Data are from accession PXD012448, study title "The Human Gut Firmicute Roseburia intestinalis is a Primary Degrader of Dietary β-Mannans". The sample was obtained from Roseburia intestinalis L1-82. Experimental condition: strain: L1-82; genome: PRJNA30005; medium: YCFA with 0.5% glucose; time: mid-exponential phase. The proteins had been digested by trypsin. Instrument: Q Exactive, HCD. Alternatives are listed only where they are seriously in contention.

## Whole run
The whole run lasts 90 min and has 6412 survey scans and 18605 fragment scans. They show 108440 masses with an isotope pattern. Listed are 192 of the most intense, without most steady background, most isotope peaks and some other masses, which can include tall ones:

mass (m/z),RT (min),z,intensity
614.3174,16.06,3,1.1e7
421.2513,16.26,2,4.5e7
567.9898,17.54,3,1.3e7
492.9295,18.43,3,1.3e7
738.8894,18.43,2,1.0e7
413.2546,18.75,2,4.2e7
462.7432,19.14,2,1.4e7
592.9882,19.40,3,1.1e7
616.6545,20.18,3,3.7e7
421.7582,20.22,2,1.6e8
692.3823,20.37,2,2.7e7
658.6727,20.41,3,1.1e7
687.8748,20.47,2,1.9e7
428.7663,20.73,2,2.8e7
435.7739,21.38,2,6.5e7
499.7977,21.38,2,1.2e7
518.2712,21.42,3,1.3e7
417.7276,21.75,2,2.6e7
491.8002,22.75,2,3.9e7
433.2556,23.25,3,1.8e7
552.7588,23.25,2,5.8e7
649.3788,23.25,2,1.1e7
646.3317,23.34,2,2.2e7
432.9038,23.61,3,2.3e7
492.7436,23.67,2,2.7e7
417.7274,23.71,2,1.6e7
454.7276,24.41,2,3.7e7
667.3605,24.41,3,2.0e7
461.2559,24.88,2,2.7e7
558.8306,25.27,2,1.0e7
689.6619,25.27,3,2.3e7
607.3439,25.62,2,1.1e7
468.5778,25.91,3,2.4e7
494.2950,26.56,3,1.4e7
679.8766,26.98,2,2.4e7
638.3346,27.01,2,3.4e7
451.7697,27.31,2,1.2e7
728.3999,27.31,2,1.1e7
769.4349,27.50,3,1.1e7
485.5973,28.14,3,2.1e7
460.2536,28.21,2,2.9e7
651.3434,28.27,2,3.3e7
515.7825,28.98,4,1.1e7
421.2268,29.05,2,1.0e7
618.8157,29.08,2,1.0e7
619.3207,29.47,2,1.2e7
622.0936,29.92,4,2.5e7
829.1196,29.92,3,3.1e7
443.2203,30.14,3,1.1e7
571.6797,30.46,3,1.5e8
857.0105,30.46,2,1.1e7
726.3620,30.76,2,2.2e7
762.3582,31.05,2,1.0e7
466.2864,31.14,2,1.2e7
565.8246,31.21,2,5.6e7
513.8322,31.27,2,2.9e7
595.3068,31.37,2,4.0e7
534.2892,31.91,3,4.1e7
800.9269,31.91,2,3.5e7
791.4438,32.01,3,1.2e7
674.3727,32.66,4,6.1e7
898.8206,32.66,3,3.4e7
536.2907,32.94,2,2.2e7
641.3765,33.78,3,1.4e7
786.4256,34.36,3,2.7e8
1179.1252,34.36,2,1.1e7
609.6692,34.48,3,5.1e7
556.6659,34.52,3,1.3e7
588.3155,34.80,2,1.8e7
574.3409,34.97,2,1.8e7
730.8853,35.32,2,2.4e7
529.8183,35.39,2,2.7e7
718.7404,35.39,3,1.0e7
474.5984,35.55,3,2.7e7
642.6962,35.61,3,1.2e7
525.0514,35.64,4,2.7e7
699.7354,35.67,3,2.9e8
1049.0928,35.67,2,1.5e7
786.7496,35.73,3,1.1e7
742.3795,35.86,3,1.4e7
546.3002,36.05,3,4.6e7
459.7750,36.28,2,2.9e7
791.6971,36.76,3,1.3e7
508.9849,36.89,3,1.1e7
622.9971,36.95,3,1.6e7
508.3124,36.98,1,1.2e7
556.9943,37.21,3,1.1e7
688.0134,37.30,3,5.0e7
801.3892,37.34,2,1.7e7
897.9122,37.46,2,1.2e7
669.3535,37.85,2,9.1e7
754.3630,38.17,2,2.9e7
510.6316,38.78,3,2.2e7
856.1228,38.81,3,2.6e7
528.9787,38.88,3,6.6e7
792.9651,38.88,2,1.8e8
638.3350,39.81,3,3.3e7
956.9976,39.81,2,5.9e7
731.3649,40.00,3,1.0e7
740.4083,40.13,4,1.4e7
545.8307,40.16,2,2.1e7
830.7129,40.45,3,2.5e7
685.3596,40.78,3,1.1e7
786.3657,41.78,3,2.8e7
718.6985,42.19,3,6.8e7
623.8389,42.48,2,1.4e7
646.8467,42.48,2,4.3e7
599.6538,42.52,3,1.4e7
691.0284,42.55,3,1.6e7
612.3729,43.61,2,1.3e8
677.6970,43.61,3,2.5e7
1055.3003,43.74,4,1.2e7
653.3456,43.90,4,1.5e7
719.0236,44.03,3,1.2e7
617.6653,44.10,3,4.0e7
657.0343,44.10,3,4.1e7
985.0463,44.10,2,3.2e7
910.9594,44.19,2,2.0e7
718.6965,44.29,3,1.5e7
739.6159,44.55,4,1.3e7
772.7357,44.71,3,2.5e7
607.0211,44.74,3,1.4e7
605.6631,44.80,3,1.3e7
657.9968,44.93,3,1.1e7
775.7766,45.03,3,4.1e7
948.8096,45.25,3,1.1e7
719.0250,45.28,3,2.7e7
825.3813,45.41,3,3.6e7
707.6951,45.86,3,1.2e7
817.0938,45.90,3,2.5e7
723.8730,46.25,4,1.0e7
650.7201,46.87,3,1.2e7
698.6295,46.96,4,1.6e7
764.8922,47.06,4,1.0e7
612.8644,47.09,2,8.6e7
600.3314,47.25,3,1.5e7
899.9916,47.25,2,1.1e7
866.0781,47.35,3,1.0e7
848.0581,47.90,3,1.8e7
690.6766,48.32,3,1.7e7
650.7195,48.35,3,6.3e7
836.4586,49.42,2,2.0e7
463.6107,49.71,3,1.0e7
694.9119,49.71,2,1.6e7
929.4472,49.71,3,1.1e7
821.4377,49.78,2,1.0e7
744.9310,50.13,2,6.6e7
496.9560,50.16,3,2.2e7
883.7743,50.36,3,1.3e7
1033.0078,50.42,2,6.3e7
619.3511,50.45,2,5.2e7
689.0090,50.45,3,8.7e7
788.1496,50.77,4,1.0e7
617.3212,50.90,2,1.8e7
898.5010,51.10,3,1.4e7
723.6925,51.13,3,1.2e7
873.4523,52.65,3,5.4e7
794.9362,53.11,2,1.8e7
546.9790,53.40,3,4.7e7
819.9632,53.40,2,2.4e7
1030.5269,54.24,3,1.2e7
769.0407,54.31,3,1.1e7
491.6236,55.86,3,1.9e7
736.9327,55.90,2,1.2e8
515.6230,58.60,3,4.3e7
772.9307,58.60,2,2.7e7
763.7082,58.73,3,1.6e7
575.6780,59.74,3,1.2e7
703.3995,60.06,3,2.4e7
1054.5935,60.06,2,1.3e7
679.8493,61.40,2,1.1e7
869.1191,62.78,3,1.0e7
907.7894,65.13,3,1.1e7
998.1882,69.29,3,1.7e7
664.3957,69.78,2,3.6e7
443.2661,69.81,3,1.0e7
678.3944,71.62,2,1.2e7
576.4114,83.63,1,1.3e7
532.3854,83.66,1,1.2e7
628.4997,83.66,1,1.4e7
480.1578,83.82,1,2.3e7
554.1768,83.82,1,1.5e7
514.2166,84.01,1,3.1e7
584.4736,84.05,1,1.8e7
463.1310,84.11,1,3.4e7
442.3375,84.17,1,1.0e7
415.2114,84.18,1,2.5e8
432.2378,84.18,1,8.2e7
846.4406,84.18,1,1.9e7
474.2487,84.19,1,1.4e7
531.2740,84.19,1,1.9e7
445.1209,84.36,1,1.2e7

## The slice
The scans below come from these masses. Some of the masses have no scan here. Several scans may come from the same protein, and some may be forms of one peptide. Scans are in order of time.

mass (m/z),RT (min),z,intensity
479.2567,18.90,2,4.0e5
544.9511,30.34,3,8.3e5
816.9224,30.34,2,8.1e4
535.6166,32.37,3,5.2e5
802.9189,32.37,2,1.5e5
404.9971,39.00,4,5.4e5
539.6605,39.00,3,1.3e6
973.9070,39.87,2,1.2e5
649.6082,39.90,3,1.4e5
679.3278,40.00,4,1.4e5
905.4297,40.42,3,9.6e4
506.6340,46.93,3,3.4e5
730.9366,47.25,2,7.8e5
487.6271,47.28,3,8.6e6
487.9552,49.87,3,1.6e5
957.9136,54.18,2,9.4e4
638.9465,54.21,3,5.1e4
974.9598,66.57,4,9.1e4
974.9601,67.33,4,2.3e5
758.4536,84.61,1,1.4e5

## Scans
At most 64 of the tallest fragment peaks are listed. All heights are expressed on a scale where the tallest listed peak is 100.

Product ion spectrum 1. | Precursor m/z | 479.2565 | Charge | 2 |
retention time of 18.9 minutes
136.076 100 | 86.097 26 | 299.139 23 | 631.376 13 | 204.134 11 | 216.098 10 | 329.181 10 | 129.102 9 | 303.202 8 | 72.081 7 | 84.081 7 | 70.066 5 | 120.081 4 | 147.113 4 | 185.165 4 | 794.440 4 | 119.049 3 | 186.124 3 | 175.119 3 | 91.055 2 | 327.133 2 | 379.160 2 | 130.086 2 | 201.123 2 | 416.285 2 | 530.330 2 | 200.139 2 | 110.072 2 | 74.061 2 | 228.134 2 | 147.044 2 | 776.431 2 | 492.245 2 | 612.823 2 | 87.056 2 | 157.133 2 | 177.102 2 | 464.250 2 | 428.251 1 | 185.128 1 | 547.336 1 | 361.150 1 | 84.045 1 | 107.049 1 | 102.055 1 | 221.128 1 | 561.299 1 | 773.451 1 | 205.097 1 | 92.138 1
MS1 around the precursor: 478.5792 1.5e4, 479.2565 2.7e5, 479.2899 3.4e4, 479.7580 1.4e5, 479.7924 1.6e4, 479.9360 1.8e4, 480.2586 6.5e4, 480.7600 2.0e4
Sequences that fit:
#1 YYTNIVGK - 99%
Protein: Metallo-beta-lactamase domain protein (ROSINTL182_06606, C7G9M7)
Annotation:
136.076 100 (imm. Y) | 86.097 26 (imm. L/I) | 299.139 23 (a2) | 631.376 13 (y6) | 204.134 11 (y2) | 216.098 10 (TN internal) | 329.181 10 (TNI internal) | 129.102 9 (y1-18) | 303.202 8 (y3) | 72.081 7 (imm. V) | 84.081 7 (imm. K-17) | 70.066 5 (?) | 120.081 4 (?) | 147.113 4 (y1) | 185.165 4 (?) | 794.440 4 (y7) | 119.049 3 (?) | 186.124 3 (y2-18) | 175.119 3 (?) | 91.055 2 (?) | 327.133 2 (b2) | 379.160 2 (YTN internal) | 130.086 2 (y1-17) | 201.123 2 (?) | 416.285 2 (y4) | 530.330 2 (y5) | 200.139 2 (NI-28 internal) | 110.072 2 (?) | 74.061 2 (imm. T) | 228.134 2 (NI internal) | 147.044 2 (?) | 776.431 2 (y7-18) | 492.245 2 (YTNI internal) | 612.823 2 (?) | 87.056 2 (imm. N) | 157.133 2 (?) | 177.102 2 (?) | 464.250 2 (?) | 428.251 1 (TNIV internal) | 185.128 1 (?) | 547.336 1 (?) | 361.150 1 (YTN-18 internal) | 84.045 1 (?) | 107.049 1 (?) | 102.055 1 (?) | 221.128 1 (?) | 561.299 1 (?) | 773.451 1 (?) | 205.097 1 (?) | 92.138 1 (?)

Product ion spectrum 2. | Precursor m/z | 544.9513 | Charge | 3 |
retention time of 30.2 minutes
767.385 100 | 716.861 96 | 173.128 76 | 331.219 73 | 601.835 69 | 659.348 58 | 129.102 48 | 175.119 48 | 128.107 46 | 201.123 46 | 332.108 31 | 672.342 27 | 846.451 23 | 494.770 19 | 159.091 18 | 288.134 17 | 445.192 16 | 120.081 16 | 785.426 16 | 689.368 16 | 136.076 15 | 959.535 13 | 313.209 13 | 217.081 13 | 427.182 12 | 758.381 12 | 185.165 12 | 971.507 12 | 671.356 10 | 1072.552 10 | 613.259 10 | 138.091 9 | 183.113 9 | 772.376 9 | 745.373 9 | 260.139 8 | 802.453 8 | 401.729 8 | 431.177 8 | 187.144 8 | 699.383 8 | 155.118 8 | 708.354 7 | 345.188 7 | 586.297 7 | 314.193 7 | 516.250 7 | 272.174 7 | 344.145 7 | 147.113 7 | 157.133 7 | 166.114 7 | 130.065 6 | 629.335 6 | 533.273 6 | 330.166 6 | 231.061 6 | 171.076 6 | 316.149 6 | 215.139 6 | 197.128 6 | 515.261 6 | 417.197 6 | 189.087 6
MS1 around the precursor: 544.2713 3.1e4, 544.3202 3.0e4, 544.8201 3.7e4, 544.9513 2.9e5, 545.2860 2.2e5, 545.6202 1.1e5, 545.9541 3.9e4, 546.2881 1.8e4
Sequences that fit:
#1 VTDDITWIGVSDRR - 99%
Protein: Metallo-beta-lactamase domain protein (ROSINTL182_06606, C7G9M7)
Annotation:
767.385 100 (y13^2) | 716.861 96 (y12^2) | 173.128 76 (a2) | 331.219 73 (y2) | 601.835 69 (y10^2) | 659.348 58 (y11^2) | 129.102 48 (?) | 175.119 48 (y1) | 128.107 46 (?) | 201.123 46 (b2) | 332.108 31 (TDD internal) | 672.342 27 (y6-17) | 846.451 23 (?) | 494.770 19 (y8^2) | 159.091 18 (imm. W) | 288.134 17 (TW internal) | 445.192 16 (TDDI internal) | 120.081 16 (?) | 785.426 16 (y7-17) | 689.368 16 (y6) | 136.076 15 (?) | 959.535 13 (?) | 313.209 13 (y2-18) | 217.081 13 (TD internal) | 427.182 12 (?) | 758.381 12 (y13-18^2) | 185.165 12 (?) | 971.507 12 (y8-17) | 671.356 10 (y6-18) | 1072.552 10 (y9-17) | 613.259 10 (?) | 138.091 9 (?) | 183.113 9 (b2-18) | 772.376 9 (?) | 745.373 9 (?) | 260.139 8 (TW-28 internal) | 802.453 8 (y7) | 401.729 8 (y7^2) | 431.177 8 (b4) | 187.144 8 (IT-28 internal) | 699.383 8 (?) | 155.118 8 (?) | 708.354 7 (y12-17^2) | 345.188 7 (y6^2) | 586.297 7 (?) | 314.193 7 (y2-17) | 516.250 7 (y4-17) | 272.174 7 (?) | 344.145 7 (DDI internal) | 147.113 7 (?) | 157.133 7 (?) | 166.114 7 (y2^2) | 130.065 6 (?) | 629.335 6 (?) | 533.273 6 (y4) | 330.166 6 (DIT internal) | 231.061 6 (DD internal) | 171.076 6 (?) | 316.149 6 (b3) | 215.139 6 (IT internal) | 197.128 6 (IT-18 internal) | 515.261 6 (?) | 417.197 6 (?) | 189.087 6 (TD-28 internal)

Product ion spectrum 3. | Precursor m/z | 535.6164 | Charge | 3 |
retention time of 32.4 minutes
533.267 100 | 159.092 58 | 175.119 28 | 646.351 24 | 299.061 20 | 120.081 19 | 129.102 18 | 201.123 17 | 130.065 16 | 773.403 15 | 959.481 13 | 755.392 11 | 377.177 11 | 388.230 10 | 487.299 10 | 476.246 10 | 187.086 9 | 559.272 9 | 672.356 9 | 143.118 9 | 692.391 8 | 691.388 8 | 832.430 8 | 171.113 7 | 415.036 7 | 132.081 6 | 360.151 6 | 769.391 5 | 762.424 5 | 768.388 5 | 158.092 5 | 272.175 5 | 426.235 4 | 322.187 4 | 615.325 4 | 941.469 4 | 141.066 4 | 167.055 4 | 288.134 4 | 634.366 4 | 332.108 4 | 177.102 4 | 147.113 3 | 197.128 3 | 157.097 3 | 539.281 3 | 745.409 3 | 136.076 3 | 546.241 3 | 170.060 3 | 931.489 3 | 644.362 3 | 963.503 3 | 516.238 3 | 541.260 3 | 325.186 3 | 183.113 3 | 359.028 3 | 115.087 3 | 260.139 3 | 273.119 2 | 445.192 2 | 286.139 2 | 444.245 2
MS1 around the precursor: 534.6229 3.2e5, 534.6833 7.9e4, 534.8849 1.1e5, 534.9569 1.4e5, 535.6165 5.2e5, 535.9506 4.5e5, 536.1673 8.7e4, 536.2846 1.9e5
Sequences that fit:
#1 KVTDDITWIGVSDR - 99%
Protein: Metallo-beta-lactamase domain protein (ROSINTL182_06606, C7G9M7)
Annotation:
533.267 100 (y5) | 159.092 58 (imm. W) | 175.119 28 (y1) | 646.351 24 (y6) | 299.061 20 (?) | 120.081 19 (?) | 129.102 18 (GV-28 internal) | 201.123 17 (VT internal) | 130.065 16 (?) | 773.403 15 (b7) | 959.481 13 (b8) | 755.392 11 (b7-18) | 377.177 11 (y3) | 388.230 10 (?) | 487.299 10 (?) | 476.246 10 (y4) | 187.086 9 (?) | 559.272 9 (b5) | 672.356 9 (b6) | 143.118 9 (IG-28 internal) | 692.391 8 (?) | 691.388 8 (?) | 832.430 8 (y7) | 171.113 7 (IG internal) | 415.036 7 (?) | 132.081 6 (?) | 360.151 6 (y3-17) | 769.391 5 (?) | 762.424 5 (?) | 768.388 5 (?) | 158.092 5 (y1-17) | 272.175 5 (?) | 426.235 4 (b4-18) | 322.187 4 (?) | 615.325 4 (?) | 941.469 4 (b8-18) | 141.066 4 (?) | 167.055 4 (?) | 288.134 4 (TW internal) | 634.366 4 (?) | 332.108 4 (TDD internal) | 177.102 4 (?) | 147.113 3 (?) | 197.128 3 (?) | 157.097 3 (GV internal) | 539.281 3 (?) | 745.409 3 (a7) | 136.076 3 (?) | 546.241 3 (?) | 170.060 3 (?) | 931.489 3 (a8) | 644.362 3 (a6) | 963.503 3 (?) | 516.238 3 (y5-17) | 541.260 3 (b5-18) | 325.186 3 (?) | 183.113 3 (VT-18 internal) | 359.028 3 (?) | 115.087 3 (?) | 260.139 3 (TW-28 internal) | 273.119 2 (y2-17) | 445.192 2 (TDDI internal) | 286.139 2 (?) | 444.245 2 (b4)
Likely also present: TPVQVNEAAGFVVNR [z=3] - 388.23 y3, 487.30 y4, 634.37 y5, 691.39 y6, 762.42 y7, 768.39 b7

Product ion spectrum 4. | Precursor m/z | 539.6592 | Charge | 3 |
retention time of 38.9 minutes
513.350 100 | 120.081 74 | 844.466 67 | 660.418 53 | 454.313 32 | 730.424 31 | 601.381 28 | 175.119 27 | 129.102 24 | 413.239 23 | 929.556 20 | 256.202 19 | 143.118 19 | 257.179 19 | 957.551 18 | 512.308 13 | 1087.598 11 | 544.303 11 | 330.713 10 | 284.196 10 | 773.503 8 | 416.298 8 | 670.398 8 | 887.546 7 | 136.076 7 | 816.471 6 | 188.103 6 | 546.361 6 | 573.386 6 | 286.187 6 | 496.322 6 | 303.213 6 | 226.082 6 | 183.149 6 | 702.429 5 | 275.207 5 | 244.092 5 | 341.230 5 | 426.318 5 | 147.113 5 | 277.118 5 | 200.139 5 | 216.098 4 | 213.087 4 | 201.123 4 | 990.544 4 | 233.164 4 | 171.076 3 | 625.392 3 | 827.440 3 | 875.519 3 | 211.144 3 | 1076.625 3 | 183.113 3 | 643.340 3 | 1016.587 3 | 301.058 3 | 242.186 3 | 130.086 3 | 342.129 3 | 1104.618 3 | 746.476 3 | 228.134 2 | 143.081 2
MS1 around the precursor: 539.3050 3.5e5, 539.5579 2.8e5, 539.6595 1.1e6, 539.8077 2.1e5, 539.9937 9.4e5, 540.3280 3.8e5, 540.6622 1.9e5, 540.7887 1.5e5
Sequences that fit:
#1 RLALFENIFPIKR - 99%
Protein: Metallo-beta-lactamase domain protein (ROSINTL182_06606, C7G9M7)
Annotation:
513.350 100 (y4) | 120.081 74 (imm. F) | 844.466 67 (b7) | 660.418 53 (y5) | 454.313 32 (b4) | 730.424 31 (b6) | 601.381 28 (b5) | 175.119 27 (y1) | 129.102 24 (?) | 413.239 23 (?) | 929.556 20 (a8) | 256.202 19 (?) | 143.118 19 (?) | 257.179 19 (y4^2) | 957.551 18 (b8) | 512.308 13 (?) | 1087.598 11 (b9-17) | 544.303 11 (b9-17^2) | 330.713 10 (y5^2) | 284.196 10 (?) | 773.503 8 (y6) | 416.298 8 (y3) | 670.398 8 (?) | 887.546 7 (y7) | 136.076 7 (?) | 816.471 6 (a7) | 188.103 6 (?) | 546.361 6 (?) | 573.386 6 (a5) | 286.187 6 (y2-17) | 496.322 6 (y4-17) | 303.213 6 (y2) | 226.082 6 (EN-18 internal) | 183.149 6 (PI-28 internal) | 702.429 5 (a6) | 275.207 5 (?) | 244.092 5 (EN internal) | 341.230 5 (b3) | 426.318 5 (a4) | 147.113 5 (?) | 277.118 5 (FE internal) | 200.139 5 (y3-17^2) | 216.098 4 (EN-28 internal) | 213.087 4 (?) | 201.123 4 (?) | 990.544 4 (?) | 233.164 4 (?) | 171.076 3 (?) | 625.392 3 (?) | 827.440 3 (b7-17) | 875.519 3 (?) | 211.144 3 (PI internal) | 1076.625 3 (a9) | 183.113 3 (?) | 643.340 3 (?) | 1016.587 3 (y8) | 301.058 3 (?) | 242.186 3 (IK internal) | 130.086 3 (?) | 342.129 3 (?) | 1104.618 3 (b9) | 746.476 3 (?) | 228.134 2 (NI internal) | 143.081 2 (?)

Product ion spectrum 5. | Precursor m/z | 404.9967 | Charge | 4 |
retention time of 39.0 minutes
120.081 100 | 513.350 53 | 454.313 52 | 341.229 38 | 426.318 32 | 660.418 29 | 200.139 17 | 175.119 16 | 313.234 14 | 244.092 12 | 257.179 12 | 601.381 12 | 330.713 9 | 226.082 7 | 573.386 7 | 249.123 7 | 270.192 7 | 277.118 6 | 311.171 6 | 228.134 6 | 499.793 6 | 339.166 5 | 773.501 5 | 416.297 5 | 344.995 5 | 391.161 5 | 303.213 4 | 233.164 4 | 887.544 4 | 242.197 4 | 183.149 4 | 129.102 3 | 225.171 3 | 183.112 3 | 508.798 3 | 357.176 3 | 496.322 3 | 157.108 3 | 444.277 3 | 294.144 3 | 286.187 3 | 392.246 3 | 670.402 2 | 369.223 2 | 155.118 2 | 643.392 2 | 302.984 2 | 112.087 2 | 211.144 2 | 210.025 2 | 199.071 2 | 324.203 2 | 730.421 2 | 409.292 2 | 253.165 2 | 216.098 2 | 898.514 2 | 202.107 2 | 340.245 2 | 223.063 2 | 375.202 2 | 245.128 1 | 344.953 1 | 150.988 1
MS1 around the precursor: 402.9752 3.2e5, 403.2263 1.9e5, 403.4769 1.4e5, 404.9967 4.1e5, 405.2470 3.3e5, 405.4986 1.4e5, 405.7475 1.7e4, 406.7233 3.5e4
The same neutral mass as scan 4, in a different charge state and at about the same time. Recurring here: scan 4's y2, y3, y4, y4^2, y5, y5^2, y6 and y7.
Sequences that fit:
#1 RLALFENIFPIKR - 99%
Protein: Metallo-beta-lactamase domain protein (ROSINTL182_06606, C7G9M7)
Annotation:
120.081 100 (imm. F) | 513.350 53 (y4) | 454.313 52 (b4) | 341.229 38 (b3) | 426.318 32 (a4) | 660.418 29 (y5) | 200.139 17 (y3-17^2) | 175.119 16 (y1) | 313.234 14 (a3) | 244.092 12 (EN internal) | 257.179 12 (y4^2) | 601.381 12 (b5) | 330.713 9 (y5^2) | 226.082 7 (EN-18 internal) | 573.386 7 (a5) | 249.123 7 (FE-28 internal) | 270.192 7 (b2) | 277.118 6 (FE internal) | 311.171 6 (?) | 228.134 6 (NI internal) | 499.793 6 (y8-18^2) | 339.166 5 (ENI-18 internal) | 773.501 5 (y6) | 416.297 5 (y3) | 344.995 5 (?) | 391.161 5 (FEN internal) | 303.213 4 (y2) | 233.164 4 (?) | 887.544 4 (y7) | 242.197 4 (a2) | 183.149 4 (PI-28 internal) | 129.102 3 (?) | 225.171 3 (?) | 183.112 3 (?) | 508.798 3 (y8^2) | 357.176 3 (ENI internal) | 496.322 3 (y4-17) | 157.108 3 (y1-18) | 444.277 3 (y7^2) | 294.144 3 (?) | 286.187 3 (y2-17) | 392.246 3 (?) | 670.402 2 (?) | 369.223 2 (?) | 155.118 2 (?) | 643.392 2 (y5-17) | 302.984 2 (?) | 112.087 2 (imm. R-17) | 211.144 2 (PI internal) | 210.025 2 (?) | 199.071 2 (?) | 324.203 2 (b3-17) | 730.421 2 (b6) | 409.292 2 (?) | 253.165 2 (b2-17) | 216.098 2 (EN-28 internal) | 898.514 2 (?) | 202.107 2 (?) | 340.245 2 (?) | 223.063 2 (?) | 375.202 2 (NIF internal) | 245.128 1 (FP internal) | 344.953 1 (?) | 150.988 1 (?)

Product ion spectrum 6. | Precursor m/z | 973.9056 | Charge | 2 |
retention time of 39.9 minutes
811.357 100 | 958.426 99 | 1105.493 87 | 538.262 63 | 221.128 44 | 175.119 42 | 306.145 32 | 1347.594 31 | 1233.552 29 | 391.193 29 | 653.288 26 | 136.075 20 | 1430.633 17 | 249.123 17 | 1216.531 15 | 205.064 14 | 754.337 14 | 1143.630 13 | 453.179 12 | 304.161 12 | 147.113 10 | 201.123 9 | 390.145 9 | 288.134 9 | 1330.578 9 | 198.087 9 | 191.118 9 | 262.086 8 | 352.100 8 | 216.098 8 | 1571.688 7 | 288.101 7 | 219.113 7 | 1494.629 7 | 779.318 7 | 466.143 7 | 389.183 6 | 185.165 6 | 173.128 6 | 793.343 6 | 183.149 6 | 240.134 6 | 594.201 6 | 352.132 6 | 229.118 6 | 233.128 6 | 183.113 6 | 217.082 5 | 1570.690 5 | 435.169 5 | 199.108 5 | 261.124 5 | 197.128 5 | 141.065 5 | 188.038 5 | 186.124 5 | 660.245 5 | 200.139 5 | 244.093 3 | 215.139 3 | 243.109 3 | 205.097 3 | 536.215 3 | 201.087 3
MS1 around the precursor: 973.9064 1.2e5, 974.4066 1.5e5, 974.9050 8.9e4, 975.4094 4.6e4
Sequences that fit:
#1 TFGM[Oxidation]M[Oxidation]NQFFGTDFSER - 99%
Protein: Metallo-beta-lactamase domain protein (ROSINTL182_06606, C7G9M7)
Annotation:
811.357 100 (y7) | 958.426 99 (y8) | 1105.493 87 (y9) | 538.262 63 (y4) | 221.128 44 (a2) | 175.119 42 (y1) | 306.145 32 (b3) | 1347.594 31 (y11) | 1233.552 29 (y10) | 391.193 29 (y3) | 653.288 26 (y5) | 136.075 20 (?) | 1430.633 17 (y12-64) | 249.123 17 (b2) | 1216.531 15 (y10-17) | 205.064 14 (GM[Oxidation] internal) | 754.337 14 (y6) | 1143.630 13 (?) | 453.179 12 (b4) | 304.161 12 (y2) | 147.113 10 (?) | 201.123 9 (?) | 390.145 9 (M[Oxidation]NQ internal) | 288.134 9 (b3-18) | 1330.578 9 (y11-17) | 198.087 9 (?) | 191.118 9 (?) | 262.086 8 (M[Oxidation]N internal) | 352.100 8 (GM[Oxidation]M[Oxidation] internal) | 216.098 8 (?) | 1571.688 7 (?) | 288.101 7 (?) | 219.113 7 (?) | 1494.629 7 (y12) | 779.318 7 (?) | 466.143 7 (GM[Oxidation]M[Oxidation]N internal) | 389.183 6 (b4-64) | 185.165 6 (?) | 173.128 6 (?) | 793.343 6 (y7-18) | 183.149 6 (?) | 240.134 6 (?) | 594.201 6 (?) | 352.132 6 (FGM[Oxidation] internal) | 229.118 6 (?) | 233.128 6 (?) | 183.113 6 (?) | 217.082 5 (TD internal) | 1570.690 5 (?) | 435.169 5 (b4-18) | 199.108 5 (?) | 261.124 5 (?) | 197.128 5 (?) | 141.065 5 (?) | 188.038 5 (?) | 186.124 5 (?) | 660.245 5 (?) | 200.139 5 (?) | 244.093 3 (?) | 215.139 3 (?) | 243.109 3 (NQ internal) | 205.097 3 (FG internal) | 536.215 3 (b5-64) | 201.087 3 (?)

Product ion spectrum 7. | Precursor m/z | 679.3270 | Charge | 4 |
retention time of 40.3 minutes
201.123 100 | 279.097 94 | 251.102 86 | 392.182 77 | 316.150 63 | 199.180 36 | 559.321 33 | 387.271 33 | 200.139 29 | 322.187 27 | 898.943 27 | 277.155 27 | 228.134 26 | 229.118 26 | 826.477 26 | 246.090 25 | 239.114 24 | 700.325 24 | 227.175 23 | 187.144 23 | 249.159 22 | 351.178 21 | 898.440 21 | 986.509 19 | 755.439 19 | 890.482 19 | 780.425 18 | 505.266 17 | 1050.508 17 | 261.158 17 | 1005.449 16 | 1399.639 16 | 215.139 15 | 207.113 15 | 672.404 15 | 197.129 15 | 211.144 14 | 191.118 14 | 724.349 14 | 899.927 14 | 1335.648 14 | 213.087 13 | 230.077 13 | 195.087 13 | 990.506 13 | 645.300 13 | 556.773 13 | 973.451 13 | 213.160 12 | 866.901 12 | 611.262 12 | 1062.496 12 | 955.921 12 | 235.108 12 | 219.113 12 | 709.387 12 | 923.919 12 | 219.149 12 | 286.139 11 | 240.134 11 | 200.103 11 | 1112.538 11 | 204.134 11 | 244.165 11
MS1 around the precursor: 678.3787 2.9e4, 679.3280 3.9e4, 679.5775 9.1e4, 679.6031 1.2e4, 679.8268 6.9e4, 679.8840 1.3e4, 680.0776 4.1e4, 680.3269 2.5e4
Sequences that fit:
#1 SLDYLIVNHMEPDHC[Carbamidomethyl]AM[Oxidation]IGDIVR - 90%
Protein: Metallo-beta-lactamase domain protein (ROSINTL182_06606, C7G9M7)
Annotation:
201.123 100 (b2) | 279.097 94 (?) | 251.102 86 (?) | 392.182 77 (LDY internal) | 316.150 63 (b3) | 199.180 36 (?) | 559.321 33 (y5) | 387.271 33 (y3) | 200.139 29 (?) | 322.187 27 (?) | 898.943 27 (?) | 277.155 27 (?) | 228.134 26 (?) | 229.118 26 (?) | 826.477 26 (y8-64) | 246.090 25 (?) | 239.114 24 (?) | 700.325 24 (y12^2) | 227.175 23 (?) | 187.144 23 (?) | 249.159 22 (?) | 351.178 21 (VNH internal) | 898.440 21 (?) | 986.509 19 (y9-64) | 755.439 19 (y7-64) | 890.482 19 (y8) | 780.425 18 (?) | 505.266 17 (LDYL internal) | 1050.508 17 (y9) | 261.158 17 (?) | 1005.449 16 (y17^2) | 1399.639 16 (y12) | 215.139 15 (?) | 207.113 15 (?) | 672.404 15 (y6) | 197.129 15 (?) | 211.144 14 (?) | 191.118 14 (?) | 724.349 14 (?) | 899.927 14 (?) | 1335.648 14 (y12-64) | 213.087 13 (?) | 230.077 13 (?) | 195.087 13 (?) | 990.506 13 (?) | 645.300 13 (?) | 556.773 13 (?) | 973.451 13 (y17-64^2) | 213.160 12 (?) | 866.901 12 (?) | 611.262 12 (?) | 1062.496 12 (?) | 955.921 12 (y16^2) | 235.108 12 (?) | 219.113 12 (?) | 709.387 12 (?) | 923.919 12 (y16-64^2) | 219.149 12 (?) | 286.139 11 (IGD internal) | 240.134 11 (?) | 200.103 11 (?) | 1112.538 11 (?) | 204.134 11 (?) | 244.165 11 (?)

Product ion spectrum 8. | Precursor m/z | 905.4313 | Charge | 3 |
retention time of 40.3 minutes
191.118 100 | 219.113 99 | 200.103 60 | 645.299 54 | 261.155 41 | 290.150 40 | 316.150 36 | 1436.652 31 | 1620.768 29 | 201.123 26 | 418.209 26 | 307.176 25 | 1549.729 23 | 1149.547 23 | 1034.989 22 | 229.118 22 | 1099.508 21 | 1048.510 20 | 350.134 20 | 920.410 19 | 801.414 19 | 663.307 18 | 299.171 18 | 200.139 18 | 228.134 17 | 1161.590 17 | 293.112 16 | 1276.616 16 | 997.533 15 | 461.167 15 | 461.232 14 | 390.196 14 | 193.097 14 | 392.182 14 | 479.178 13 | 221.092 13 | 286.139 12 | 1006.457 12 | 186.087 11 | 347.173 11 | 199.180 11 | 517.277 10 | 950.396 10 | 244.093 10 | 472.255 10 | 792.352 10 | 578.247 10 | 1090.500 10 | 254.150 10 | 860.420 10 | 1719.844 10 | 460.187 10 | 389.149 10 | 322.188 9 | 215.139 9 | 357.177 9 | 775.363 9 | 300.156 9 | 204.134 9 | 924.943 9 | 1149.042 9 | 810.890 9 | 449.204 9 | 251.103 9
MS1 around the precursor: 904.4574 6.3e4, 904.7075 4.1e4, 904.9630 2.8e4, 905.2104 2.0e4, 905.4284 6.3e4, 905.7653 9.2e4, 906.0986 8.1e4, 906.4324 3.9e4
Sequences that fit:
#1 SLDYLIVNHMEPDHC[Carbamidomethyl]AM[Oxidation]IGDIVR - 25%
#2 SLDYLIVNHM[Oxidation]EPDHC[Carbamidomethyl]AMIGDIVR - 10%
These differ only in where the modification sits.
Protein: Metallo-beta-lactamase domain protein (ROSINTL182_06606, C7G9M7), if the peptide is right
Annotation for the leading candidate:
191.118 100 (?) | 219.113 99 (?) | 200.103 60 (?) | 645.299 54 (?) | 261.155 41 (?) | 290.150 40 (?) | 316.150 36 (b3) | 1436.652 31 (?) | 1620.768 29 (?) | 201.123 26 (b2) | 418.209 26 (?) | 307.176 25 (?) | 1549.729 23 (?) | 1149.547 23 (?) | 1034.989 22 (?) | 229.118 22 (?) | 1099.508 21 (?) | 1048.510 20 (?) | 350.134 20 (?) | 920.410 19 (?) | 801.414 19 (y7-18) | 663.307 18 (?) | 299.171 18 (?) | 200.139 18 (?) | 228.134 17 (?) | 1161.590 17 (?) | 293.112 16 (?) | 1276.616 16 (?) | 997.533 15 (?) | 461.167 15 (?) | 461.232 14 (?) | 390.196 14 (?) | 193.097 14 (?) | 392.182 14 (?) | 479.178 13 (?) | 221.092 13 (?) | 286.139 12 (?) | 1006.457 12 (?) | 186.087 11 (?) | 347.173 11 (?) | 199.180 11 (?) | 517.277 10 (?) | 950.396 10 (?) | 244.093 10 (?) | 472.255 10 (?) | 792.352 10 (?) | 578.247 10 (?) | 1090.500 10 (?) | 254.150 10 (?) | 860.420 10 (?) | 1719.844 10 (?) | 460.187 10 (?) | 389.149 10 (?) | 322.188 9 (?) | 215.139 9 (?) | 357.177 9 (?) | 775.363 9 (?) | 300.156 9 (?) | 204.134 9 (?) | 924.943 9 (?) | 1149.042 9 (?) | 810.890 9 (?) | 449.204 9 (?) | 251.103 9 (?)

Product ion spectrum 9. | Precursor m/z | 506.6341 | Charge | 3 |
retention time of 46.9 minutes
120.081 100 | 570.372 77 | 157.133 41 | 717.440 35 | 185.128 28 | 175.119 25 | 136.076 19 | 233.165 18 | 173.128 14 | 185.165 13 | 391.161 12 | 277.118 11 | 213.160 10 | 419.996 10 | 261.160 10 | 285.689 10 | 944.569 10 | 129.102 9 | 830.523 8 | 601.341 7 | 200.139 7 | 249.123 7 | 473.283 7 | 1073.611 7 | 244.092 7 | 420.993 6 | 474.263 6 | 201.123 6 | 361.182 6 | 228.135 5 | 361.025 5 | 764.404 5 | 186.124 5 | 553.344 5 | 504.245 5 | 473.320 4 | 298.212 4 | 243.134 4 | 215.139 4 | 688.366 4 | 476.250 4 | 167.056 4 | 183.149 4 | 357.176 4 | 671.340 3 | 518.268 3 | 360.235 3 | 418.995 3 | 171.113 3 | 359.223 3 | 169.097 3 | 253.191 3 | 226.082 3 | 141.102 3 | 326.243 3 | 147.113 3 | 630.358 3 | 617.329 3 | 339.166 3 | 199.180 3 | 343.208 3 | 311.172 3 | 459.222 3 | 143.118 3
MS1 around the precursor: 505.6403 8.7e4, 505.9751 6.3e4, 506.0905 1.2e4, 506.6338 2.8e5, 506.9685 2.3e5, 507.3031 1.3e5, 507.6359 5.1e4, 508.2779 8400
Sequences that fit:
#1 LALFENIFPIK[Carbamidomethyl]R - 90%
Protein: Metallo-beta-lactamase domain protein (ROSINTL182_06606, C7G9M7)
Annotation:
120.081 100 (imm. F) | 570.372 77 (y4) | 157.133 41 (a2) | 717.440 35 (y5) | 185.128 28 (b2) | 175.119 25 (y1) | 136.076 19 (?) | 233.165 18 (LF-28 internal) | 173.128 14 (?) | 185.165 13 (?) | 391.161 12 (FEN internal) | 277.118 11 (FE internal) | 213.160 10 (?) | 419.996 10 (?) | 261.160 10 (LF internal) | 285.689 10 (y4^2) | 944.569 10 (y7) | 129.102 9 (?) | 830.523 8 (y6) | 601.341 7 (?) | 200.139 7 (NI-28 internal) | 249.123 7 (FE-28 internal) | 473.283 7 (?) | 1073.611 7 (y8) | 244.092 7 (EN internal) | 420.993 6 (?) | 474.263 6 (?) | 201.123 6 (?) | 361.182 6 (?) | 228.135 5 (NI internal) | 361.025 5 (?) | 764.404 5 (?) | 186.124 5 (?) | 553.344 5 (y4-17) | 504.245 5 (LFEN internal) | 473.320 4 (y3) | 298.212 4 (b3) | 243.134 4 (?) | 215.139 4 (?) | 688.366 4 (b6) | 476.250 4 (?) | 167.056 4 (?) | 183.149 4 (?) | 357.176 4 (ENI internal) | 671.340 3 (b6-17) | 518.268 3 (?) | 360.235 3 (y2) | 418.995 3 (?) | 171.113 3 (?) | 359.223 3 (y5^2) | 169.097 3 (?) | 253.191 3 (?) | 226.082 3 (EN-18 internal) | 141.102 3 (?) | 326.243 3 (?) | 147.113 3 (?) | 630.358 3 (?) | 617.329 3 (?) | 339.166 3 (ENI-18 internal) | 199.180 3 (?) | 343.208 3 (y2-17) | 311.172 3 (?) | 459.222 3 (?) | 143.118 3 (?)

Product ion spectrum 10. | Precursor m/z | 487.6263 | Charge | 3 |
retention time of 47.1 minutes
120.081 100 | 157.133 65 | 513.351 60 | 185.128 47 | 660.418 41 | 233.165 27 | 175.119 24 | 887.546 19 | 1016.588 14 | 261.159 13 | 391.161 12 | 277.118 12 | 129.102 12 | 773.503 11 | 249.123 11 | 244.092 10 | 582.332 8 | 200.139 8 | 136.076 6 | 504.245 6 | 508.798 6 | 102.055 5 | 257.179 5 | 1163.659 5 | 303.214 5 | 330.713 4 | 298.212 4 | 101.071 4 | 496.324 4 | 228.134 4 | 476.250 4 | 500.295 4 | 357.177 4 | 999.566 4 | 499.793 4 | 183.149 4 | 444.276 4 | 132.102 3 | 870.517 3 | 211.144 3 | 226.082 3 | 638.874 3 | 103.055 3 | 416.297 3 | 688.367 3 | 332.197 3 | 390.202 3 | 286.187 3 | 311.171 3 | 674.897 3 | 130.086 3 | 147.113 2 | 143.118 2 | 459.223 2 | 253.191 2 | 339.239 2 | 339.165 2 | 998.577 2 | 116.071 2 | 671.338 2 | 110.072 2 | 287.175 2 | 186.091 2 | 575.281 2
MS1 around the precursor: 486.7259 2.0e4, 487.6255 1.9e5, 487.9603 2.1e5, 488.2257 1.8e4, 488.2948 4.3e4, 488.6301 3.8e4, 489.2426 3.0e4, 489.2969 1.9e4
Against scan 9, this peptide measures about 57.02 Da lighter. The peaks in common include that scan's b2, b3, b6 and y1. Moved by the same mass, divided by the ion's charge: that scan's y2 to 303.21, y3 to 416.30, y4 to 513.35, y4^2 to 257.18, y5 to 660.42.
Sequences that fit:
#1 LALFENIFPIKR - 99%
Protein: Metallo-beta-lactamase domain protein (ROSINTL182_06606, C7G9M7)
Annotation:
120.081 100 (imm. F) | 157.133 65 (a2) | 513.351 60 (y4) | 185.128 47 (b2) | 660.418 41 (y5) | 233.165 27 (LF-28 internal) | 175.119 24 (y1) | 887.546 19 (y7) | 1016.588 14 (y8) | 261.159 13 (LF internal) | 391.161 12 (FEN internal) | 277.118 12 (FE internal) | 129.102 12 (?) | 773.503 11 (y6) | 249.123 11 (FE-28 internal) | 244.092 10 (EN internal) | 582.332 8 (y9^2) | 200.139 8 (y3-17^2) | 136.076 6 (?) | 504.245 6 (LFEN internal) | 508.798 6 (y8^2) | 102.055 5 (imm. E) | 257.179 5 (y4^2) | 1163.659 5 (y9) | 303.214 5 (y2) | 330.713 4 (y5^2) | 298.212 4 (b3) | 101.071 4 (?) | 496.324 4 (y4-17) | 228.134 4 (NI internal) | 476.250 4 (?) | 500.295 4 (y8-18^2 M+1) | 357.177 4 (ENI internal) | 999.566 4 (y8-17) | 499.793 4 (y8-18^2) | 183.149 4 (PI-28 internal) | 444.276 4 (y7^2) | 132.102 3 (?) | 870.517 3 (y7-17) | 211.144 3 (PI internal) | 226.082 3 (EN-18 internal) | 638.874 3 (y10^2) | 103.055 3 (?) | 416.297 3 (y3) | 688.367 3 (b6) | 332.197 3 (ALF internal) | 390.202 3 (LFE internal) | 286.187 3 (y2-17) | 311.171 3 (?) | 674.897 3 (?) | 130.086 3 (?) | 147.113 2 (?) | 143.118 2 (?) | 459.223 2 (?) | 253.191 2 (?) | 339.239 2 (PIK internal) | 339.165 2 (ENI-18 internal) | 998.577 2 (y8-18) | 116.071 2 (?) | 671.338 2 (b6-17) | 110.072 2 (?) | 287.175 2 (?) | 186.091 2 (?) | 575.281 2 (?)

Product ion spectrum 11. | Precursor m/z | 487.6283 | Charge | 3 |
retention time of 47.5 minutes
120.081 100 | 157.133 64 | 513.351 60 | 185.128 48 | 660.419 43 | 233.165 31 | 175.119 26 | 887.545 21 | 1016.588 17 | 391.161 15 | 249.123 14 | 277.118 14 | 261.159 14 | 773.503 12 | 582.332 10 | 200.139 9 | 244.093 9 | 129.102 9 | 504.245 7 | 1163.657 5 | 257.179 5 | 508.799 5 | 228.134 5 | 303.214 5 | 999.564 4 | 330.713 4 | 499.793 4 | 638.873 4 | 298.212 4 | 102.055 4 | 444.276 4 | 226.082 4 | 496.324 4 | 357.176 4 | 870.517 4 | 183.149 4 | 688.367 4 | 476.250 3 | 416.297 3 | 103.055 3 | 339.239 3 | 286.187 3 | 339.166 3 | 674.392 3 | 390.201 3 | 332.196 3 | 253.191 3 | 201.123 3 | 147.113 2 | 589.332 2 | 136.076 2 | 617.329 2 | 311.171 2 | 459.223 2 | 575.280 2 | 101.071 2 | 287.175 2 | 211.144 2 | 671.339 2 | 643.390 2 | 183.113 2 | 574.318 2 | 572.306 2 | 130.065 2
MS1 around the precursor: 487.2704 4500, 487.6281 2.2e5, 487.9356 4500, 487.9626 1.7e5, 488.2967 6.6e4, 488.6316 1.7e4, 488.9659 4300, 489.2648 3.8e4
Same precursor as scan 10 and at about the same time. Shared peaks include scan 10's y6, y7, y7^2, y8, y8^2, y9, y9^2 and y10^2.
Sequences that fit:
#1 LALFENIFPIKR - 99%
Protein: Metallo-beta-lactamase domain protein (ROSINTL182_06606, C7G9M7)
Annotation:
120.081 100 (imm. F) | 157.133 64 (a2) | 513.351 60 (y4) | 185.128 48 (b2) | 660.419 43 (y5) | 233.165 31 (LF-28 internal) | 175.119 26 (y1) | 887.545 21 (y7) | 1016.588 17 (y8) | 391.161 15 (FEN internal) | 249.123 14 (FE-28 internal) | 277.118 14 (FE internal) | 261.159 14 (LF internal) | 773.503 12 (y6) | 582.332 10 (y9^2) | 200.139 9 (y3-17^2) | 244.093 9 (EN internal) | 129.102 9 (?) | 504.245 7 (LFEN internal) | 1163.657 5 (y9) | 257.179 5 (y4^2) | 508.799 5 (y8^2) | 228.134 5 (NI internal) | 303.214 5 (y2) | 999.564 4 (y8-17) | 330.713 4 (y5^2) | 499.793 4 (y8-18^2) | 638.873 4 (y10^2) | 298.212 4 (b3) | 102.055 4 (imm. E) | 444.276 4 (y7^2) | 226.082 4 (EN-18 internal) | 496.324 4 (y4-17) | 357.176 4 (ENI internal) | 870.517 4 (y7-17) | 183.149 4 (PI-28 internal) | 688.367 4 (b6) | 476.250 3 (?) | 416.297 3 (y3) | 103.055 3 (?) | 339.239 3 (PIK internal) | 286.187 3 (y2-17) | 339.166 3 (ENI-18 internal) | 674.392 3 (y11^2) | 390.201 3 (LFE internal) | 332.196 3 (ALF internal) | 253.191 3 (?) | 201.123 3 (?) | 147.113 2 (?) | 589.332 2 (?) | 136.076 2 (?) | 617.329 2 (?) | 311.171 2 (?) | 459.223 2 (?) | 575.280 2 (?) | 101.071 2 (?) | 287.175 2 (?) | 211.144 2 (PI internal) | 671.339 2 (b6-17) | 643.390 2 (y5-17) | 183.113 2 (?) | 574.318 2 (b5) | 572.306 2 (?) | 130.065 2 (?)

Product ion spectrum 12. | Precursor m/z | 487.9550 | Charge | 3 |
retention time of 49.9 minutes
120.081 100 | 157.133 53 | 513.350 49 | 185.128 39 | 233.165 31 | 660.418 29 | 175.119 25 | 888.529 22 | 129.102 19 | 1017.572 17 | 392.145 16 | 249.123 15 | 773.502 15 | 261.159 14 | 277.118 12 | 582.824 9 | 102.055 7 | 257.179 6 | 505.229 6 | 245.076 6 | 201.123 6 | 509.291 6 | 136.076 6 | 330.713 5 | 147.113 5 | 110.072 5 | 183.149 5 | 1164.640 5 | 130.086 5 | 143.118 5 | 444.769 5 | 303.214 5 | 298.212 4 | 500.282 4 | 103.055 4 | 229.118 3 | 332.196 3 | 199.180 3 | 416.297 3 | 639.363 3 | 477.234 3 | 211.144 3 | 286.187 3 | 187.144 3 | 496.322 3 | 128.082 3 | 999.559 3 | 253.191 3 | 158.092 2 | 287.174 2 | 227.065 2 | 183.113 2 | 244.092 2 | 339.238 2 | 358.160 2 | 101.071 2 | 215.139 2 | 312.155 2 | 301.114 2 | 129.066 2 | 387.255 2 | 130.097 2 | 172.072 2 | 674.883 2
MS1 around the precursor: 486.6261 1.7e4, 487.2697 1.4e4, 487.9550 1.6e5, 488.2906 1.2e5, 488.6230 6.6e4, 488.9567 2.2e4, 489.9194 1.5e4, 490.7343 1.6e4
Relative to scan 11, this peptide measures about 0.98 Da heavier. The peaks in common include scan 11's y1, y2, y3, y4, y4^2, y5, y5^2 and y6. Shifted by that mass, divided by the ion's charge: that scan's y7 to 888.53, y7^2 to 444.77, y8 to 1017.57, y8^2 to 509.29, y9 to 1164.64.
Sequences that fit:
#1 LALFEN[Deamidated]IFPIKR - 99%
Protein: Metallo-beta-lactamase domain protein (ROSINTL182_06606, C7G9M7)
Annotation:
120.081 100 (imm. F) | 157.133 53 (a2) | 513.350 49 (y4) | 185.128 39 (b2) | 233.165 31 (LF-28 internal) | 660.418 29 (y5) | 175.119 25 (y1) | 888.529 22 (y7) | 129.102 19 (?) | 1017.572 17 (y8) | 392.145 16 (FEN[Deamidated] internal) | 249.123 15 (FE-28 internal) | 773.502 15 (y6) | 261.159 14 (LF internal) | 277.118 12 (FE internal) | 582.824 9 (y9^2) | 102.055 7 (imm. E) | 257.179 6 (y4^2) | 505.229 6 (LFEN[Deamidated] internal) | 245.076 6 (EN[Deamidated] internal) | 201.123 6 (N[Deamidated]I-28 internal) | 509.291 6 (y8^2) | 136.076 6 (?) | 330.713 5 (y5^2) | 147.113 5 (?) | 110.072 5 (?) | 183.149 5 (PI-28 internal) | 1164.640 5 (y9) | 130.086 5 (?) | 143.118 5 (?) | 444.769 5 (y7^2) | 303.214 5 (y2) | 298.212 4 (b3) | 500.282 4 (y8-18^2) | 103.055 4 (?) | 229.118 3 (N[Deamidated]I internal) | 332.196 3 (ALF internal) | 199.180 3 (?) | 416.297 3 (y3) | 639.363 3 (y10^2) | 477.234 3 (?) | 211.144 3 (PI internal) | 286.187 3 (y2-17) | 187.144 3 (?) | 496.322 3 (y4-17) | 128.082 3 (?) | 999.559 3 (y8-18) | 253.191 3 (?) | 158.092 2 (y1-17) | 287.174 2 (?) | 227.065 2 (EN[Deamidated]-18 internal) | 183.113 2 (?) | 244.092 2 (?) | 339.238 2 (PIK internal) | 358.160 2 (EN[Deamidated]I internal) | 101.071 2 (?) | 215.139 2 (?) | 312.155 2 (?) | 301.114 2 (?) | 129.066 2 (?) | 387.255 2 (y6^2) | 130.097 2 (?) | 172.072 2 (?) | 674.883 2 (y11^2)

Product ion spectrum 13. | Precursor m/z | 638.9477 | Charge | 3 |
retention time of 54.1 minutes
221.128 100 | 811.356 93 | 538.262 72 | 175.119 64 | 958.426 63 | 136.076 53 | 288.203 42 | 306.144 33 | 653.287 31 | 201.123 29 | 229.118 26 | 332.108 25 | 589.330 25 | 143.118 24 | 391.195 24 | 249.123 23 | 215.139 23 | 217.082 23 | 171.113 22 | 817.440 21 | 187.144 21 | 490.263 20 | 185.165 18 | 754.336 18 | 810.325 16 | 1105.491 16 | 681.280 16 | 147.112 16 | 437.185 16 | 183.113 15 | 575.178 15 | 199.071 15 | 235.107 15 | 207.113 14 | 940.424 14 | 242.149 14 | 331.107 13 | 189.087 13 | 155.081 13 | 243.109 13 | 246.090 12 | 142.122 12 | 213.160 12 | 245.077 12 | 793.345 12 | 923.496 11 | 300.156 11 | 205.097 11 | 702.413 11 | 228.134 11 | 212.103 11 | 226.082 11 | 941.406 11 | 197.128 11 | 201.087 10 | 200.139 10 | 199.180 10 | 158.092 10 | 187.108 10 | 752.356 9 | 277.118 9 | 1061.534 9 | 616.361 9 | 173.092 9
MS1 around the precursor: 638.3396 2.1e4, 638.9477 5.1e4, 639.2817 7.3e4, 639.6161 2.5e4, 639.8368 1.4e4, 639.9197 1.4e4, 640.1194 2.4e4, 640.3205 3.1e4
Against scan 6, this peptide measures about 31.98 Da lighter. The peaks in common include scan 6's y1, y3, y4, y5, y6, y7, y8 and y9.
Sequences that fit:
#1 TFGMMNQFFGTDFSER - 99%
Protein: Metallo-beta-lactamase domain protein (ROSINTL182_06606, C7G9M7)
Annotation:
221.128 100 (a2) | 811.356 93 (y7) | 538.262 72 (y4) | 175.119 64 (y1) | 958.426 63 (y8) | 136.076 53 (?) | 288.203 42 (?) | 306.144 33 (b3) | 653.287 31 (y5) | 201.123 29 (?) | 229.118 26 (?) | 332.108 25 (?) | 589.330 25 (?) | 143.118 24 (?) | 391.195 24 (y3) | 249.123 23 (b2) | 215.139 23 (?) | 217.082 23 (TD internal) | 171.113 22 (?) | 817.440 21 (?) | 187.144 21 (?) | 490.263 20 (?) | 185.165 18 (?) | 754.336 18 (y6) | 810.325 16 (b7) | 1105.491 16 (y9) | 681.280 16 (?) | 147.112 16 (?) | 437.185 16 (b4) | 183.113 15 (?) | 575.178 15 (?) | 199.071 15 (TD-18 internal) | 235.107 15 (FS internal) | 207.113 14 (FS-28 internal) | 940.424 14 (?) | 242.149 14 (?) | 331.107 13 (?) | 189.087 13 (TD-28 internal) | 155.081 13 (?) | 243.109 13 (NQ internal) | 246.090 12 (MN internal) | 142.122 12 (?) | 213.160 12 (?) | 245.077 12 (?) | 793.345 12 (y7-18) | 923.496 11 (?) | 300.156 11 (?) | 205.097 11 (FG internal) | 702.413 11 (?) | 228.134 11 (?) | 212.103 11 (?) | 226.082 11 (?) | 941.406 11 (y8-17) | 197.128 11 (?) | 201.087 10 (?) | 200.139 10 (?) | 199.180 10 (?) | 158.092 10 (y1-17) | 187.108 10 (?) | 752.356 9 (?) | 277.118 9 (?) | 1061.534 9 (?) | 616.361 9 (?) | 173.092 9 (?)

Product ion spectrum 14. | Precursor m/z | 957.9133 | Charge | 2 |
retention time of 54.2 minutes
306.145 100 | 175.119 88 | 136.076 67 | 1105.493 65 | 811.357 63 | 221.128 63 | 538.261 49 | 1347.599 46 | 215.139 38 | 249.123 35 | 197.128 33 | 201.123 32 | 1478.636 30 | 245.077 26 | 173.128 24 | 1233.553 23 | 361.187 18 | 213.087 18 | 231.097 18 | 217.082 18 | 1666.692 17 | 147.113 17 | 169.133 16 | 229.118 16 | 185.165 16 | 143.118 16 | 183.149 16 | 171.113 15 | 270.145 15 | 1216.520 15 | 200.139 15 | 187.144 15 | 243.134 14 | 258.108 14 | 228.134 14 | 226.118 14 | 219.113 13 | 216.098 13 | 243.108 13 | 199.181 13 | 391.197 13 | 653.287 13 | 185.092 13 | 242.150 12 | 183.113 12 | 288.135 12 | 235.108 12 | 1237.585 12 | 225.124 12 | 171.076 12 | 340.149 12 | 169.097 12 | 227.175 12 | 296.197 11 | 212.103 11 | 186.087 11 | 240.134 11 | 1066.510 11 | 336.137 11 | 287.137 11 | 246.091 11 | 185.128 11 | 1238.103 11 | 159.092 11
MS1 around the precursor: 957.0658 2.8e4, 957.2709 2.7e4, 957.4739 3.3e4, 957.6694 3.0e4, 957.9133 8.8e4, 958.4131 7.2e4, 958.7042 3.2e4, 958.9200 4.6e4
The same neutral mass as scan 13, in a different charge state and at about the same time. The peaks in common include that scan's b2, b3, y1, y3, y4, y5, y7 and y9.
Sequences that fit:
#1 TFGMMNQFFGTDFSER - 99%
Protein: Metallo-beta-lactamase domain protein (ROSINTL182_06606, C7G9M7)
Annotation:
306.145 100 (b3) | 175.119 88 (y1) | 136.076 67 (?) | 1105.493 65 (y9) | 811.357 63 (y7) | 221.128 63 (a2) | 538.261 49 (y4) | 1347.599 46 (y11) | 215.139 38 (?) | 249.123 35 (b2) | 197.128 33 (?) | 201.123 32 (?) | 1478.636 30 (y12) | 245.077 26 (?) | 173.128 24 (?) | 1233.553 23 (y10) | 361.187 18 (?) | 213.087 18 (?) | 231.097 18 (?) | 217.082 18 (TD internal) | 1666.692 17 (y14) | 147.113 17 (?) | 169.133 16 (?) | 229.118 16 (?) | 185.165 16 (?) | 143.118 16 (?) | 183.149 16 (?) | 171.113 15 (?) | 270.145 15 (?) | 1216.520 15 (y10-17) | 200.139 15 (?) | 187.144 15 (?) | 243.134 14 (?) | 258.108 14 (?) | 228.134 14 (?) | 226.118 14 (?) | 219.113 13 (?) | 216.098 13 (?) | 243.108 13 (NQ internal) | 199.181 13 (?) | 391.197 13 (y3) | 653.287 13 (y5) | 185.092 13 (?) | 242.150 12 (?) | 183.113 12 (?) | 288.135 12 (b3-18) | 235.108 12 (FS internal) | 1237.585 12 (?) | 225.124 12 (?) | 171.076 12 (?) | 340.149 12 (?) | 169.097 12 (?) | 227.175 12 (?) | 296.197 11 (?) | 212.103 11 (?) | 186.087 11 (?) | 240.134 11 (?) | 1066.510 11 (?) | 336.137 11 (FGM internal) | 287.137 11 (y2-17) | 246.091 11 (MN internal) | 185.128 11 (?) | 1238.103 11 (?) | 159.092 11 (?)

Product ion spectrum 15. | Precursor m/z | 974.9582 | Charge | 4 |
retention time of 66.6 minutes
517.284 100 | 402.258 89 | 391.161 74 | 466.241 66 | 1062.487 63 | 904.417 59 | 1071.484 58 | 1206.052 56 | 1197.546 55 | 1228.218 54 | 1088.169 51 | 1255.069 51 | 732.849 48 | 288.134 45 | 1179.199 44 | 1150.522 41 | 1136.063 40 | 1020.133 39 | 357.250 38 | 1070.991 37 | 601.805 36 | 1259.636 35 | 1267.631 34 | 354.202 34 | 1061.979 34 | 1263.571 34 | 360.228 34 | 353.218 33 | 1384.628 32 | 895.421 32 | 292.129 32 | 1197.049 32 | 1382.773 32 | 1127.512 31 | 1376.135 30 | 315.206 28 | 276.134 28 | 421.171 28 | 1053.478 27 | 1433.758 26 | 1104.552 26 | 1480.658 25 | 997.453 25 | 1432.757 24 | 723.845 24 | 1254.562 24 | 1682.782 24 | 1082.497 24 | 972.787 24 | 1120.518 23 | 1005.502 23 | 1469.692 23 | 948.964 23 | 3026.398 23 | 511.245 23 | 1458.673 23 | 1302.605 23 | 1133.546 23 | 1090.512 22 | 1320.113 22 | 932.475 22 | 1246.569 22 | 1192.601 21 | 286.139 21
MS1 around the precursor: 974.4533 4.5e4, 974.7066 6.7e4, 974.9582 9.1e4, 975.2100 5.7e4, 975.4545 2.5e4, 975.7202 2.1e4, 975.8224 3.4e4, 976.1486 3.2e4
Sequences that fit:
#1 VLFSADGFGSFGALN[Deamidated]GNVFADEVDFDRDWLDDARR via the M+2 peak - 90%
Protein: Metallo-beta-lactamase domain protein (ROSINTL182_06606, C7G9M7)
Annotation:
517.284 100 (y4) | 402.258 89 (y3) | 391.161 74 (ADGF internal) | 466.241 66 (y7^2) | 1062.487 63 (y17-17^2) | 904.417 59 (y14^2) | 1071.484 58 (y17^2 M+1) | 1206.052 56 (y20^2) | 1197.546 55 (y20-17^2) | 1228.218 54 (y33^3) | 1088.169 51 (y29^3) | 1255.069 51 (y21-18^2 M+1) | 732.849 48 (y11^2) | 288.134 45 (?) | 1179.199 44 (y32^3) | 1150.522 41 (?) | 1136.063 40 (?) | 1020.133 39 (y27^3) | 357.250 38 (?) | 1070.991 37 (y17^2) | 601.805 36 (y9^2) | 1259.636 35 (?) | 1267.631 34 (?) | 354.202 34 (?) | 1061.979 34 (y17-18^2) | 1263.571 34 (y21^2) | 360.228 34 (b3) | 353.218 33 (?) | 1384.628 32 (?) | 895.421 32 (y14-18^2) | 292.129 32 (FGS internal) | 1197.049 32 (y20-18^2) | 1382.773 32 (?) | 1127.512 31 (?) | 1376.135 30 (?) | 315.206 28 (?) | 276.134 28 (FGA internal) | 421.171 28 (FSAD internal) | 1053.478 27 (?) | 1433.758 26 (?) | 1104.552 26 (?) | 1480.658 25 (?) | 997.453 25 (y16^2) | 1432.757 24 (?) | 723.845 24 (y11-18^2) | 1254.562 24 (y21-18^2) | 1682.782 24 (?) | 1082.497 24 (?) | 972.787 24 (?) | 1120.518 23 (y18^2) | 1005.502 23 (?) | 1469.692 23 (?) | 948.964 23 (?) | 3026.398 23 (?) | 511.245 23 (?) | 1458.673 23 (?) | 1302.605 23 (?) | 1133.546 23 (?) | 1090.512 22 (?) | 1320.113 22 (y22^2) | 932.475 22 (?) | 1246.569 22 (?) | 1192.601 21 (?) | 286.139 21 (LN[Deamidated]G internal)

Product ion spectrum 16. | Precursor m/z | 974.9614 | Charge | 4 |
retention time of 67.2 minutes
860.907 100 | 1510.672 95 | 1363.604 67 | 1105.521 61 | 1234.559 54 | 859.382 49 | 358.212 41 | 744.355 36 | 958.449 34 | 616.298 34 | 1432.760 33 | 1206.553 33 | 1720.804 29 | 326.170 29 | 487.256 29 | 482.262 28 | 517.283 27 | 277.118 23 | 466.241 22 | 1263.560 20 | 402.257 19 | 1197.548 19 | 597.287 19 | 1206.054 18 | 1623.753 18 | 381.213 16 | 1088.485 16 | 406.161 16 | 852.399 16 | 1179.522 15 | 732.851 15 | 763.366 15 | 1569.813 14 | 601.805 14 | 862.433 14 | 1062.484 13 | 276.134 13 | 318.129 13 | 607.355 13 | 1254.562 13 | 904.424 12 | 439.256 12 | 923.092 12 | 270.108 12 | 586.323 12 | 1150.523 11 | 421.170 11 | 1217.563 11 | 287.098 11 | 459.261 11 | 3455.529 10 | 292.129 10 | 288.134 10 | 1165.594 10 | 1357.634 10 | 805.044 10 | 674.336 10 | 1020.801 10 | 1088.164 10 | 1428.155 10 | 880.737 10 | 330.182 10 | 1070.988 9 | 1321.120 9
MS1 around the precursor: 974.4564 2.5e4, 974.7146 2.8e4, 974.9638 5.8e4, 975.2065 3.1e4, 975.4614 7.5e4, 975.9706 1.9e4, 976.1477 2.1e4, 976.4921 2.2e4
Sequences that fit:
#1 VLFSADGFGSFGALN[Deamidated]GNVFADEVDFDRDWLDDARR via the M+2 peak - 80%
#2 VLFSADGFGSFGALNGN[Deamidated]VFADEVDFDRDWLDDARR via the M+2 peak - 10%
Protein: Metallo-beta-lactamase domain protein (ROSINTL182_06606, C7G9M7)
Annotation for the leading candidate:
860.907 100 (?) | 1510.672 95 (?) | 1363.604 67 (?) | 1105.521 61 (?) | 1234.559 54 (?) | 859.382 49 (?) | 358.212 41 (?) | 744.355 36 (?) | 958.449 34 (?) | 616.298 34 (?) | 1432.760 33 (?) | 1206.553 33 (y20^2 M+1) | 1720.804 29 (?) | 326.170 29 (?) | 487.256 29 (?) | 482.262 28 (?) | 517.283 27 (y4) | 277.118 23 (?) | 466.241 22 (y7^2) | 1263.560 20 (y21^2) | 402.257 19 (y3) | 1197.548 19 (y20-17^2) | 597.287 19 (?) | 1206.054 18 (y20^2) | 1623.753 18 (?) | 381.213 16 (?) | 1088.485 16 (?) | 406.161 16 (?) | 852.399 16 (?) | 1179.522 15 (?) | 732.851 15 (y11^2) | 763.366 15 (?) | 1569.813 14 (?) | 601.805 14 (y9^2) | 862.433 14 (?) | 1062.484 13 (?) | 276.134 13 (?) | 318.129 13 (?) | 607.355 13 (?) | 1254.562 13 (y21-18^2) | 904.424 12 (y14^2) | 439.256 12 (?) | 923.092 12 (y24^3) | 270.108 12 (?) | 586.323 12 (?) | 1150.523 11 (?) | 421.170 11 (?) | 1217.563 11 (?) | 287.098 11 (?) | 459.261 11 (?) | 3455.529 10 (?) | 292.129 10 (?) | 288.134 10 (?) | 1165.594 10 (?) | 1357.634 10 (?) | 805.044 10 (?) | 674.336 10 (?) | 1020.801 10 (?) | 1088.164 10 (y29^3) | 1428.155 10 (?) | 880.737 10 (?) | 330.182 10 (?) | 1070.988 9 (y17^2) | 1321.120 9 (?)

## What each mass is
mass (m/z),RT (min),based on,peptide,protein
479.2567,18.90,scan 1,YYTNIVGK,Metallo-beta-lactamase domain protein (C7G9M7)
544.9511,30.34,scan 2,VTDDITWIGVSDRR,Metallo-beta-lactamase domain protein (C7G9M7)
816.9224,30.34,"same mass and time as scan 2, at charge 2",VTDDITWIGVSDRR,Metallo-beta-lactamase domain protein (C7G9M7)
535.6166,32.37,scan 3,KVTDDITWIGVSDR,Metallo-beta-lactamase domain protein (C7G9M7)
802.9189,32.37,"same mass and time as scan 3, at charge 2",KVTDDITWIGVSDR,Metallo-beta-lactamase domain protein (C7G9M7)
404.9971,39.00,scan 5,RLALFENIFPIKR,Metallo-beta-lactamase domain protein (C7G9M7)
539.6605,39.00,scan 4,RLALFENIFPIKR,Metallo-beta-lactamase domain protein (C7G9M7)
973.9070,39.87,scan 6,TFGM[Oxidation]M[Oxidation]NQFFGTDFSER,Metallo-beta-lactamase domain protein (C7G9M7)
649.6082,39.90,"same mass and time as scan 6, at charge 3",TFGM[Oxidation]M[Oxidation]NQFFGTDFSER,Metallo-beta-lactamase domain protein (C7G9M7)
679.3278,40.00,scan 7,SLDYLIVNHMEPDHC[Carbamidomethyl]AM[Oxidation]IGDIVR,Metallo-beta-lactamase domain protein (C7G9M7)
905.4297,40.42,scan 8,SLDYLIVNHMEPDHC[Carbamidomethyl]AM[Oxidation]IGDIVR (only a guess),"Metallo-beta-lactamase domain protein (C7G9M7), if the peptide is right"
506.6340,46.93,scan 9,LALFENIFPIK[Carbamidomethyl]R,Metallo-beta-lactamase domain protein (C7G9M7)
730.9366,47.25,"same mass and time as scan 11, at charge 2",LALFENIFPIKR,Metallo-beta-lactamase domain protein (C7G9M7)
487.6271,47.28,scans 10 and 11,LALFENIFPIKR,Metallo-beta-lactamase domain protein (C7G9M7)
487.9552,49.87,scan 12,LALFEN[Deamidated]IFPIKR,Metallo-beta-lactamase domain protein (C7G9M7)
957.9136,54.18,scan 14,TFGMMNQFFGTDFSER,Metallo-beta-lactamase domain protein (C7G9M7)
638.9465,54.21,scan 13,TFGMMNQFFGTDFSER,Metallo-beta-lactamase domain protein (C7G9M7)
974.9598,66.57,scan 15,VLFSADGFGSFGALN[Deamidated]GNVFADEVDFDRDWLDDARR via the M+2 peak,Metallo-beta-lactamase domain protein (C7G9M7)
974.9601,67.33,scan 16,VLFSADGFGSFGALN[Deamidated]GNVFADEVDFDRDWLDDARR via the M+2 peak (uncertain),Metallo-beta-lactamase domain protein (C7G9M7)
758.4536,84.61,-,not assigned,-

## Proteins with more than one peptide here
- Scans 1, 2, 3, 4, 5, 6, 7, 9, 10, 11, 12, 13, 14, 15 and 16: 8 peptides of Metallo-beta-lactamase domain protein (ROSINTL182_06606, C7G9M7). These scans cover residues 35-61, 101-123, 136-151 and 191-233 of its 429 residues. Scan 8 may belong here too.